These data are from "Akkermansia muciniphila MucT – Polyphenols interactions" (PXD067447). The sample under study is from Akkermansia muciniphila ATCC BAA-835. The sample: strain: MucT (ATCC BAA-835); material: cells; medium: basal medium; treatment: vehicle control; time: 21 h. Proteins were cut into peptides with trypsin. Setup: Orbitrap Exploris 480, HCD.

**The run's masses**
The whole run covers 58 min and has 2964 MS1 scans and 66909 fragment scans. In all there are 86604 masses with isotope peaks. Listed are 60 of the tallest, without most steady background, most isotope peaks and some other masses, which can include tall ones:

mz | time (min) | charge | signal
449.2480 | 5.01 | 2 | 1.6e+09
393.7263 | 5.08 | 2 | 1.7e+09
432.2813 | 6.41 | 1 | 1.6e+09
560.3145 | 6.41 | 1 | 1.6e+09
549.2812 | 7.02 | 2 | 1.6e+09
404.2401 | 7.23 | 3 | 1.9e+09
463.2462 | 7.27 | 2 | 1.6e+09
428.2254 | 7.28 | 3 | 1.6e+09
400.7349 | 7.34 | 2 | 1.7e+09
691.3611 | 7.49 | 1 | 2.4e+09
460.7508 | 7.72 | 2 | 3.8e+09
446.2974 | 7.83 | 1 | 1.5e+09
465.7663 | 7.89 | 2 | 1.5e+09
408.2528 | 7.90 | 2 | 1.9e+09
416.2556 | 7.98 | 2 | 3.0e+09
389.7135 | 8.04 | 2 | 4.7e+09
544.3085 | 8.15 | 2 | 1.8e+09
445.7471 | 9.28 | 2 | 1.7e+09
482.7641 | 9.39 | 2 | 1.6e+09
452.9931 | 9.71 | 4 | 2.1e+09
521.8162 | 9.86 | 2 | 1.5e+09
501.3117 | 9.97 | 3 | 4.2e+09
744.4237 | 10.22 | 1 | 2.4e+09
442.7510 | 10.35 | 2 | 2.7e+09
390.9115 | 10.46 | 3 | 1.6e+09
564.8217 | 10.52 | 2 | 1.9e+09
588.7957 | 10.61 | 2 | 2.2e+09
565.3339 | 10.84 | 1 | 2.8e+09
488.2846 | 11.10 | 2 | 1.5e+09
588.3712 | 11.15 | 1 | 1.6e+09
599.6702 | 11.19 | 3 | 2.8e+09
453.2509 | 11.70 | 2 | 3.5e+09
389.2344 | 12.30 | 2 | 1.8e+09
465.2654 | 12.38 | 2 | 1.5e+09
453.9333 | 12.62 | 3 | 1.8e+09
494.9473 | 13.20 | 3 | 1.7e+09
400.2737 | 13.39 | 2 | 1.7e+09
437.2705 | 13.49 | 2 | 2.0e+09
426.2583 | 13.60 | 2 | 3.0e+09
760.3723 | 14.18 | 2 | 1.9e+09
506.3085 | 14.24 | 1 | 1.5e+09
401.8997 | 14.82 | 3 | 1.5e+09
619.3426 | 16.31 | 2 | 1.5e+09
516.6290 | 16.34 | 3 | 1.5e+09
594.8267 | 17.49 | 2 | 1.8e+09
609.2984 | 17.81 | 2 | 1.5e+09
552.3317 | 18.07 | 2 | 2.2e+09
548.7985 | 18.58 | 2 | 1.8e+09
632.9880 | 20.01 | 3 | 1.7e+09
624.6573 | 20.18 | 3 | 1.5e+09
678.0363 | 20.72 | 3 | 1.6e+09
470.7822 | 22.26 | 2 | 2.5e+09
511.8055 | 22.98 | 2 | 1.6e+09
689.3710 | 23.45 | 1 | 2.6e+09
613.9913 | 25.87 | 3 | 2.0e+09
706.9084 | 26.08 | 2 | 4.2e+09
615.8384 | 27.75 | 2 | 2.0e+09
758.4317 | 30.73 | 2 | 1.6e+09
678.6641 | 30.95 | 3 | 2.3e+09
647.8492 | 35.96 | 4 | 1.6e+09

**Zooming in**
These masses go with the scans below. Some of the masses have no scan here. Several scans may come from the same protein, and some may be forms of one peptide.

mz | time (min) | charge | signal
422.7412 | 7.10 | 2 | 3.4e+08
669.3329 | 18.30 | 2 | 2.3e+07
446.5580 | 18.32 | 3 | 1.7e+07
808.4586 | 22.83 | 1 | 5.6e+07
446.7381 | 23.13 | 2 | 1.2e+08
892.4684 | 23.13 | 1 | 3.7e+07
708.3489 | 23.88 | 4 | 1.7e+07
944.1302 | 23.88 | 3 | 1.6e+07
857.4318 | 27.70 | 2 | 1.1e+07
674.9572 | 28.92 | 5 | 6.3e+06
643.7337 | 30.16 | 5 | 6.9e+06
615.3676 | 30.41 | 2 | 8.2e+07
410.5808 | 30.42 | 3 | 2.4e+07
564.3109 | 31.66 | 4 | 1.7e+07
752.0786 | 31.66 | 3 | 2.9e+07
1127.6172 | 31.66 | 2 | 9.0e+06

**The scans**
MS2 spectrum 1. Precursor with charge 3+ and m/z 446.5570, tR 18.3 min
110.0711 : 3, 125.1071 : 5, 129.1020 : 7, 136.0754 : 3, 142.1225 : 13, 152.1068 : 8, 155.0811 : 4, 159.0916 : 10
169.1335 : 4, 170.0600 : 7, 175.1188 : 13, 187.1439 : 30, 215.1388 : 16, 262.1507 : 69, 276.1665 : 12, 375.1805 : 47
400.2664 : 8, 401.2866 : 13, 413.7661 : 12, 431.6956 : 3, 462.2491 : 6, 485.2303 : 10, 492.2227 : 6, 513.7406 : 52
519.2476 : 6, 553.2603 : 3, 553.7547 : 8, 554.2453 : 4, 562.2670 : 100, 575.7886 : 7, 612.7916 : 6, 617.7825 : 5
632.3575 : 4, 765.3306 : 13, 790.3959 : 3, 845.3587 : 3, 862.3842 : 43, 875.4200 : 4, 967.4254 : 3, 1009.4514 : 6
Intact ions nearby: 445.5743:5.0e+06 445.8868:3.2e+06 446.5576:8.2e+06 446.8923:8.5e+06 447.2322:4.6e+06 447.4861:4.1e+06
Suggested sequence: LTPGWYRSDSR
Confidence in the match: 99%
Explained peaks: {"136.0754": "imm(Y)", "155.0811": "int. PG", "159.0916": "imm(W)", "175.1188": "y1", "187.1439": "a2", "215.1388": "b2", "262.1507": "y2", "375.1805": "y9^3", "485.2303": "y7^2", "513.7406": "y8^2", "553.2603": "y9-H2O^2", "553.7547": "y9-NH3^2", "562.2670": "y9^2", "612.7916": "y10^2", "1009.4514": "y8-NH3"}

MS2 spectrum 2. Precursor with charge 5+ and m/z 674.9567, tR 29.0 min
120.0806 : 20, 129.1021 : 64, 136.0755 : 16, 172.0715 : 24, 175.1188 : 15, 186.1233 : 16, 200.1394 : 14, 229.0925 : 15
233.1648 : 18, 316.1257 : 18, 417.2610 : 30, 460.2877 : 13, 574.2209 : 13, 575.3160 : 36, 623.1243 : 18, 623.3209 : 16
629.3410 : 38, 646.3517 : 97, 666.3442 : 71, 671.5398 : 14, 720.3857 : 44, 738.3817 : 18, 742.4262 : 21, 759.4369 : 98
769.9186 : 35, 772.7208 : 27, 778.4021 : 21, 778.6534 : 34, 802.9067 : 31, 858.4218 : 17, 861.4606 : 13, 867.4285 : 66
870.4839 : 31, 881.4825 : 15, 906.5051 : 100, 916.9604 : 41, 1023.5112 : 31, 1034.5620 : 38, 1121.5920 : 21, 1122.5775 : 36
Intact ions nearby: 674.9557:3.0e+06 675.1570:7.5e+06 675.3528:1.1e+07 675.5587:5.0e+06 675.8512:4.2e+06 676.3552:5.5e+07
Suggested sequence: RFLPDLQGKPSEAVVEELARTDEGYKHASK
Confidence in the match: 90%
Explained peaks: {"120.0806": "imm(F)", "129.1021": "y1-H2O", "136.0755": "imm(Y)", "417.2610": "b3", "629.3410": "b5", "720.3857": "b13^2", "738.3817": "y13^2", "742.4262": "b6", "769.9186": "b14^2", "772.7208": "y21^3", "802.9067": "y14^2", "858.4218": "y15-H2O^2", "867.4285": "y15^2", "870.4839": "b7", "916.9604": "y16^2"}

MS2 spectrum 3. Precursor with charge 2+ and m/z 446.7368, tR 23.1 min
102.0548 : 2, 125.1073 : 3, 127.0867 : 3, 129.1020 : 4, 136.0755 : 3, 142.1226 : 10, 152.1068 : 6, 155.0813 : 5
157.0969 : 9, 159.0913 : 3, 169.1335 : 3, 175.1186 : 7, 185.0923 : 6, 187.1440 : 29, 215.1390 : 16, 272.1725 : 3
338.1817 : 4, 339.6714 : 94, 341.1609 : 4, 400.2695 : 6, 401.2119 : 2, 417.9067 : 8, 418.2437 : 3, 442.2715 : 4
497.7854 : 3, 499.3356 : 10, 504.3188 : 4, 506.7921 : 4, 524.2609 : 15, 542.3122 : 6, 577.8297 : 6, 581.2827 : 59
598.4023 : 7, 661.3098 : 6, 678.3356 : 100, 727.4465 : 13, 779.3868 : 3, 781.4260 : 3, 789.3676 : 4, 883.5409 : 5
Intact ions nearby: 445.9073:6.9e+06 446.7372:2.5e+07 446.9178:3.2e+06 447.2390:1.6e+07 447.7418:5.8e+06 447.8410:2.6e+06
Against scan 1, the neutral mass is about 445.19 Da lighter. Recurring here: that scan's b2 and y1. Shifted by that mass, divided by the ion's charge: scan 1's y9^2 to 339.6714 (y5^2 here).
Suggested sequence: LTPGWYR
Confidence in the match: 99%
Explained peaks: {"127.0867": "int. PG-CO", "136.0755": "imm(Y)", "155.0813": "int. PG", "159.0913": "imm(W)", "175.1186": "y1", "187.1440": "a2", "215.1390": "b2", "338.1817": "y2", "339.6714": "y5^2", "341.1609": "int. PGW", "524.2609": "y3", "581.2827": "y4", "661.3098": "y5-NH3", "678.3356": "y5", "779.3868": "y6"}

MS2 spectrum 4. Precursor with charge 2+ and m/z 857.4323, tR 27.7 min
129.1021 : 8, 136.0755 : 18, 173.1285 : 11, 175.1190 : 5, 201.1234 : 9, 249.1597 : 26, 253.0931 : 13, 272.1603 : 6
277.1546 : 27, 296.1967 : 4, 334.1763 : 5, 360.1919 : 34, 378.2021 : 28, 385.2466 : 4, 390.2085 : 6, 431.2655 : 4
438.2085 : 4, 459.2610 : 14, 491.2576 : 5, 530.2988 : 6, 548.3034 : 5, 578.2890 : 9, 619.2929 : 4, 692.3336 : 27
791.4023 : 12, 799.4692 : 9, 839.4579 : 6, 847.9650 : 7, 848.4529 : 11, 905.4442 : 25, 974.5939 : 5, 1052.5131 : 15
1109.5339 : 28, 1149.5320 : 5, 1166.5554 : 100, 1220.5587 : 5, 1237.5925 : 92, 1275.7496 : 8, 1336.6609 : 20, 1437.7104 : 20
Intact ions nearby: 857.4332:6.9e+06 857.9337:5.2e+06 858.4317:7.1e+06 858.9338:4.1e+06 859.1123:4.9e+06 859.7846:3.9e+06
Suggested sequence: YLTVAGGFNVNSTSQR
Confidence in the match: 99%
Explained peaks: {"136.0755": "imm(Y)", "173.1285": "int. TV-CO", "175.1190": "y1", "201.1234": "int. TV", "249.1597": "a2", "272.1603": "int. TVA", "277.1546": "b2", "360.1919": "b3-H2O", "378.2021": "b3", "385.2466": "int. LTVA", "390.2085": "y3", "459.2610": "b4-H2O", "491.2576": "y4", "530.2988": "b5-H2O", "548.3034": "b5", "578.2890": "y5", "692.3336": "y6", "791.4023": "y7", "905.4442": "y8", "1052.5131": "y9", "1109.5339": "y10", "1149.5320": "y11-NH3", "1166.5554": "y11", "1220.5587": "y12-NH3", "1237.5925": "y12", "1336.6609": "y13", "1437.7104": "y14"}

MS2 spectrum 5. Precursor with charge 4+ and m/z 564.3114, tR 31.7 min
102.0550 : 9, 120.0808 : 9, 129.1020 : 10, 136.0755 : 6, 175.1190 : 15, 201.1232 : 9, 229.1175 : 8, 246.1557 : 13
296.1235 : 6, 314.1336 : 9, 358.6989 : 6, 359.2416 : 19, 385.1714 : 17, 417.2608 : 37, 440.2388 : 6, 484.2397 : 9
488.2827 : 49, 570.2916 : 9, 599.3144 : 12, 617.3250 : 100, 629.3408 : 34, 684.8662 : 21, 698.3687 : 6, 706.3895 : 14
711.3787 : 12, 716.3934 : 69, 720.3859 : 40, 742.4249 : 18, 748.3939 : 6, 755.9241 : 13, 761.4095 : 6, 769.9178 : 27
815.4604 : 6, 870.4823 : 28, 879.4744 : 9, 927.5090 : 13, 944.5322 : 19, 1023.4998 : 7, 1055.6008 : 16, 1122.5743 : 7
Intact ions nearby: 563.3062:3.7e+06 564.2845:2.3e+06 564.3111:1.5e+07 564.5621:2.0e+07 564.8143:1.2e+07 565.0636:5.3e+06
Against scan 2, this peptide measures about 1116.53 Da lighter. Shared peaks include that scan's b3, b5, b6, b7, b13^2 and b14^2. Shifted by that mass, divided by the ion's charge: that scan's y16^2 to 358.6989 (y6^2 here).
Suggested sequence: RFLPDLQGKPSEAVVEELAR
Confidence in the match: 99%
Explained peaks: {"102.0550": "imm(E)", "120.0808": "imm(F)", "175.1190": "y1", "201.1232": "int. DL-CO", "229.1175": "int. DL", "246.1557": "y2", "296.1235": "int. PSE-H2O", "314.1336": "int. PSE", "358.6989": "y6^2", "359.2416": "y3", "385.1714": "int. PSEA", "417.2608": "b3", "484.2397": "int. PSEAV", "488.2827": "y4", "599.3144": "y5-H2O", "617.3250": "y5", "629.3408": "b5", "684.8662": "b12^2", "711.3787": "b13-H2O^2", "716.3934": "y6", "720.3859": "b13^2", "742.4249": "b6", "748.3939": "y14-NH3^2", "761.4095": "b14-NH3^2", "769.9178": "b14^2", "815.4604": "y7", "870.4823": "b7", "927.5090": "b8", "1055.6008": "b9"}

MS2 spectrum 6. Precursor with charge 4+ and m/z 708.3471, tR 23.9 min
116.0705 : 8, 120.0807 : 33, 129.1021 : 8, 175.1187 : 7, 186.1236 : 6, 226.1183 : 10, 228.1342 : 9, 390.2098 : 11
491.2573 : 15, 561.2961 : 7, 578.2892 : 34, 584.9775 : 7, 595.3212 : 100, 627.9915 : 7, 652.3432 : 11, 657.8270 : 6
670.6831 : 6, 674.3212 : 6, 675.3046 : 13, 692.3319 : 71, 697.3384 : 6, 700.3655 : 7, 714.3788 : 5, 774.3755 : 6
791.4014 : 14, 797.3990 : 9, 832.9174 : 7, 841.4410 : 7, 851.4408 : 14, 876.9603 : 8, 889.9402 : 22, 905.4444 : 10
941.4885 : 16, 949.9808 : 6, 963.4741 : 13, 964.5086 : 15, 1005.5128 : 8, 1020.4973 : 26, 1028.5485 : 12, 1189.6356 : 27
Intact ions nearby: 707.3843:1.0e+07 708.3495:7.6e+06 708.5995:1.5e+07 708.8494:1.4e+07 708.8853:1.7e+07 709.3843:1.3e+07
Against scan 4, the neutral mass is about 1116.51 Da heavier. Shared peaks include scan 4's y1, y3, y4, y5, y6, y7 and y8.
Suggested sequence: TDEGYKHASKYLTVAGGFNVNSTSQR
Confidence in the match: 90%
Explained peaks: {"120.0807": "imm(F)", "175.1187": "y1", "228.1342": "int. VAG", "390.2098": "y3", "491.2573": "y4", "578.2892": "y5", "674.3212": "y6-H2O", "675.3046": "y6-NH3", "692.3319": "y6", "697.3384": "b12^2", "774.3755": "y7-NH3", "791.4014": "y7", "797.3990": "b14^2", "832.9174": "b15^2", "889.9402": "b17^2", "905.4444": "y8", "963.4741": "b18^2", "1020.4973": "b19^2"}

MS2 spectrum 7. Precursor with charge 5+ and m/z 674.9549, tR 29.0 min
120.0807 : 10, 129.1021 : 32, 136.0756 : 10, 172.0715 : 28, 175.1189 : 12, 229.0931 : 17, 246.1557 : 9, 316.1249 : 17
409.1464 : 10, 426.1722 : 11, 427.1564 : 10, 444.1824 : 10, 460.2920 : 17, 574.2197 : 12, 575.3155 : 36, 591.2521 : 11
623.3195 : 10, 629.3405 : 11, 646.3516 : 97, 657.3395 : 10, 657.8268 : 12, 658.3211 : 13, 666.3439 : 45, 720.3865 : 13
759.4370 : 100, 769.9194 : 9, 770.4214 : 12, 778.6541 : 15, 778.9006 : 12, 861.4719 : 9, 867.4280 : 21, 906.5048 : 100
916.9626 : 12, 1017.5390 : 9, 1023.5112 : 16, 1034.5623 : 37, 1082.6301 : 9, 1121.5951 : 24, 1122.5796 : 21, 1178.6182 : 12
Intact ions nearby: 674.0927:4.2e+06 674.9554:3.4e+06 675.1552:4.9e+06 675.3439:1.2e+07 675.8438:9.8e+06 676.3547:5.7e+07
Same precursor as scan 2 and at about the same time. Shared peaks include scan 2's b5, b13^2, b14^2, y15^2 and y16^2.
Suggested sequence: RFLPDLQGKPSEAVVEELARTDEGYKHASK
Confidence in the match: 60%
Explained peaks: {"120.0807": "imm(F)", "129.1021": "y1-H2O", "136.0756": "imm(Y)", "629.3405": "b5", "720.3865": "b13^2", "769.9194": "b14^2", "770.4214": "b14^2 13C", "867.4280": "y15^2", "916.9626": "y16^2"}

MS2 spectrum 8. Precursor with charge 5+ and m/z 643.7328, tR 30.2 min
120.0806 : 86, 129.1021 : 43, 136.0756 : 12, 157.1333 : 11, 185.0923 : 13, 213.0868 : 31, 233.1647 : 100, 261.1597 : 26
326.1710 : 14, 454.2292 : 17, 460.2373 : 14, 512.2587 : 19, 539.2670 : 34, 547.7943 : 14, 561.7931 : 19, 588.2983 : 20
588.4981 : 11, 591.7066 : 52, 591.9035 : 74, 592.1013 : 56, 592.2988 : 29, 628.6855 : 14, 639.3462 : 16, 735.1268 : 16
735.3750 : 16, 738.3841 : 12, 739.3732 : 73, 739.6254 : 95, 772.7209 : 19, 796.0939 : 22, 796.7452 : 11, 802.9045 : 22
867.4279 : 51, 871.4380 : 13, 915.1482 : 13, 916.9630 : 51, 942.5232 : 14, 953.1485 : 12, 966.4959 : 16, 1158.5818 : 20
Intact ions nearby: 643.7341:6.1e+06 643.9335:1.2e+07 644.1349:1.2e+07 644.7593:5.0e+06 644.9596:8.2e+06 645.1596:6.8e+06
Compared with scan 2, this peptide measures about 156.12 Da lighter. Shared peaks include scan 2's y13^2, y14^2, y15^2, y16^2 and y21^3.
Suggested sequence: FLPDLQGKPSEAVVEELARTDEGYKHASK
Confidence in the match: 90%
Explained peaks: {"120.0806": "imm(F)", "129.1021": "y1-H2O", "136.0756": "imm(Y)", "233.1647": "a2", "261.1597": "b2", "326.1710": "int. LPD", "454.2292": "int. PDLQ", "460.2373": "y8^2", "591.7066": "y27^5", "591.9035": "y27^5 13C", "592.1013": "y27^5 13C2", "592.2988": "y27^5 13C3", "639.3462": "int. PDLQGK", "738.3841": "y13^2", "772.7209": "y21^3", "802.9045": "y14^2", "867.4279": "y15^2", "916.9630": "y16^2", "953.1485": "y26^3", "966.4959": "y17^2", "1158.5818": "y21^2"}

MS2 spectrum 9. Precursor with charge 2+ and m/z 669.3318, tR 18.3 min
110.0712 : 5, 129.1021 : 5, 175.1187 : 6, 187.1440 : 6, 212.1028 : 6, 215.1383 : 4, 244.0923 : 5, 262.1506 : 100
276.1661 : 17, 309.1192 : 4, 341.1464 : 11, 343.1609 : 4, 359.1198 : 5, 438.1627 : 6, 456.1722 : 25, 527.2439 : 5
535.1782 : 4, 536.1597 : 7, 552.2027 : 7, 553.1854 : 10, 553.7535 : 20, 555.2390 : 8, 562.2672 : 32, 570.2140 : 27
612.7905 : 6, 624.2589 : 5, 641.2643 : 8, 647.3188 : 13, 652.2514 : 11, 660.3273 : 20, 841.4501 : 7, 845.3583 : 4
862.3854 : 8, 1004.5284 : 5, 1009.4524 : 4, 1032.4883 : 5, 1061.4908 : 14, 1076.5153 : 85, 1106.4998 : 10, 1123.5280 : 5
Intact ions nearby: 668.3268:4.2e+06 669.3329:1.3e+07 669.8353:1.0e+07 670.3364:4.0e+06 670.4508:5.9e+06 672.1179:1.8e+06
Same neutral mass as scan 1, in a different charge state and at about the same time. Shared peaks include scan 1's b2, y1, y2, y9^2 and y10^2.
Suggested sequence: LTPGWYRSDSR
Confidence in the match: 90%
Explained peaks: {"175.1187": "y1", "187.1440": "a2", "215.1383": "b2", "262.1506": "y2", "553.7535": "y9-NH3^2", "562.2672": "y9^2", "612.7905": "y10^2", "660.3273": "precursor-H2O^2", "1009.4524": "y8-NH3", "1076.5153": "b9", "1106.4998": "y9-NH3", "1123.5280": "y9"}

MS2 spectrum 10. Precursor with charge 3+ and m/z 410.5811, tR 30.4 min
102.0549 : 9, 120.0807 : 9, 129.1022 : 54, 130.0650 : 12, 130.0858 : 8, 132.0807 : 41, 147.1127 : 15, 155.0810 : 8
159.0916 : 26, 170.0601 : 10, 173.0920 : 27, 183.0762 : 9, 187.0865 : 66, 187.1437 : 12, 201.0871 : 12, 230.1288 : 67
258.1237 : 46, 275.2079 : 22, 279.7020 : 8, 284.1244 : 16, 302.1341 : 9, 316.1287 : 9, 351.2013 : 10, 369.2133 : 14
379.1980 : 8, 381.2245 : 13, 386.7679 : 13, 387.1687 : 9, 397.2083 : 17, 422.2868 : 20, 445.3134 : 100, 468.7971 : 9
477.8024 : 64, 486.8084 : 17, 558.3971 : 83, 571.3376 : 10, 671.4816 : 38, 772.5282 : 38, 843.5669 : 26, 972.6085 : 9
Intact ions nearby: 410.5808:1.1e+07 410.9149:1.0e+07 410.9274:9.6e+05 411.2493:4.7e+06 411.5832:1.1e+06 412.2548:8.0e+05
Suggested sequence: AWEATLLGLKK
Confidence in the match: 99%
Explained peaks: {"102.0549": "imm(E)", "129.1022": "y1-H2O", "130.0858": "y1-NH3", "147.1127": "y1", "155.0810": "int. AT-H2O", "159.0916": "imm(W)", "173.0920": "int. AT", "183.0762": "int. EA-H2O", "201.0871": "int. EA", "230.1288": "a2", "258.1237": "b2", "275.2079": "y2", "279.7020": "y5^2", "284.1244": "int. EAT-H2O", "302.1341": "int. EAT", "316.1287": "int. WE", "386.7679": "y7^2", "387.1687": "b3", "422.2868": "y8^2", "445.3134": "y4", "477.8024": "y9-H2O^2", "486.8084": "y9^2", "558.3971": "y5", "571.3376": "y10-NH3^2", "671.4816": "y6", "772.5282": "y7", "843.5669": "y8", "972.6085": "y9"}

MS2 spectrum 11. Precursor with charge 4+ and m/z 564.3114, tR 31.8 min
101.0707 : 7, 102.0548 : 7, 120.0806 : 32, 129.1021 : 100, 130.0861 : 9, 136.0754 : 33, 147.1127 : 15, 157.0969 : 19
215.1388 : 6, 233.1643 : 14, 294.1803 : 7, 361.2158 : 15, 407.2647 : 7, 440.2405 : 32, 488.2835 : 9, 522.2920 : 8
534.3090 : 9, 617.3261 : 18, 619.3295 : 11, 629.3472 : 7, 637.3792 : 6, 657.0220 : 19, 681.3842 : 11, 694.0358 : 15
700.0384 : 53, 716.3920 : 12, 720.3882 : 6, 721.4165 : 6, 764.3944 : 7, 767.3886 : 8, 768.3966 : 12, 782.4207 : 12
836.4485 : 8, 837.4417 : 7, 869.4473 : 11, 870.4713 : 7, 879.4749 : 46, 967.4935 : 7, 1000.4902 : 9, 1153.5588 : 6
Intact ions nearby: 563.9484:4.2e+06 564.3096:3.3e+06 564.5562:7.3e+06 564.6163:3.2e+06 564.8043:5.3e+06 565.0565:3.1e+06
The same precursor as scan 5 and at about the same time. Shared peaks include scan 5's b5, b7, b13^2, y4, y5 and y6.
Suggested sequence: RFLPDLQGKPSEAVVEELAR
Confidence in the match: 90%
Explained peaks: {"101.0707": "imm(Q)", "102.0548": "imm(E)", "120.0806": "imm(F)", "488.2835": "y4", "617.3261": "y5", "629.3472": "b5", "694.0358": "b19^3", "700.0384": "y19^3", "716.3920": "y6", "720.3882": "b13^2", "870.4713": "b7"}

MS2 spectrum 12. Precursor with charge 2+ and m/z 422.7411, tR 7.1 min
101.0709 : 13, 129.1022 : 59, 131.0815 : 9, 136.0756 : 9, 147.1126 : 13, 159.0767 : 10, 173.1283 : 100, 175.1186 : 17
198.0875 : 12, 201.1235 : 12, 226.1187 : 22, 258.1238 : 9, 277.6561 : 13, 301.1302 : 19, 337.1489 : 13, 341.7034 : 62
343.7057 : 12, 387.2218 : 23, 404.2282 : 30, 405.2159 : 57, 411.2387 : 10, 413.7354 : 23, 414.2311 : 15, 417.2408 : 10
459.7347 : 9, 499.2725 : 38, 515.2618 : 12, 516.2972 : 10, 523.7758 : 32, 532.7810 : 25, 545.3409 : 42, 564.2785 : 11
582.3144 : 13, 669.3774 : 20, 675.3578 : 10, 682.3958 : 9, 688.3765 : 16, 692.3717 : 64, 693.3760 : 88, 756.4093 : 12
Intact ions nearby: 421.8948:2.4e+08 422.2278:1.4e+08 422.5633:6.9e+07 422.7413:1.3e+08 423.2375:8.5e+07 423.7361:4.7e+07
Suggested sequence: ASGIANRR
Confidence in the match: 98%
Explained peaks: {"131.0815": "a2", "159.0767": "b2", "175.1186": "y1", "198.0875": "b3-H2O", "343.7057": "y6^2", "387.2218": "y7^2", "413.7354": "precursor-H2O^2", "414.2311": "precursor-NH3^2", "499.2725": "y4-NH3", "516.2972": "y4", "669.3774": "y6-NH3", "756.4093": "y7-NH3"}

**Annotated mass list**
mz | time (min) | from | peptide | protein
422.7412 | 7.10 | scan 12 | ASGIANRR | Verru_Chthon cassette protein A (B2ULX2)
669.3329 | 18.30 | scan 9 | LTPGWYRSDSR | Verru_Chthon cassette protein A (B2ULX2)
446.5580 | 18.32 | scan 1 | LTPGWYRSDSR | Verru_Chthon cassette protein A (B2ULX2)
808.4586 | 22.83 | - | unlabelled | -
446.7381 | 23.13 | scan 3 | LTPGWYR | Verru_Chthon cassette protein A (B2ULX2)
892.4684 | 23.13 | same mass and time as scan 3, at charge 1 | LTPGWYR | Verru_Chthon cassette protein A (B2ULX2)
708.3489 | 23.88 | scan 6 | TDEGYKHASKYLTVAGGFNVNSTSQR | Verru_Chthon cassette protein A (B2ULX2)
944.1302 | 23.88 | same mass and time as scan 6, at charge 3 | TDEGYKHASKYLTVAGGFNVNSTSQR | Verru_Chthon cassette protein A (B2ULX2)
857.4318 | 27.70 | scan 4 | YLTVAGGFNVNSTSQR | Verru_Chthon cassette protein A (B2ULX2)
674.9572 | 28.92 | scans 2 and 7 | RFLPDLQGKPSEAVVEELARTDEGYKHASK | Verru_Chthon cassette protein A (B2ULX2)
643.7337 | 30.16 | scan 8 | FLPDLQGKPSEAVVEELARTDEGYKHASK | Verru_Chthon cassette protein A (B2ULX2)
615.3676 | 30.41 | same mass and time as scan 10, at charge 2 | AWEATLLGLKK | Verru_Chthon cassette protein A (B2ULX2)
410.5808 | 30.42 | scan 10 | AWEATLLGLKK | Verru_Chthon cassette protein A (B2ULX2)
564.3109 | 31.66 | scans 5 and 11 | RFLPDLQGKPSEAVVEELAR | Verru_Chthon cassette protein A (B2ULX2)
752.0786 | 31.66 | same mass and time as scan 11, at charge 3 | RFLPDLQGKPSEAVVEELAR | Verru_Chthon cassette protein A (B2ULX2)
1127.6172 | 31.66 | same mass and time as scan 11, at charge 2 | RFLPDLQGKPSEAVVEELAR | Verru_Chthon cassette protein A (B2ULX2)

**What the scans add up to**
- Scans 1, 2, 3, 4, 5, 6, 8, 9, 10, 11 and 12: 9 peptides of Verru_Chthon cassette protein A (Amuc_0172, B2ULX2). These scans cover residues 877-887 and 986-1049 of its 1299 residues. Scan 7 may belong here too.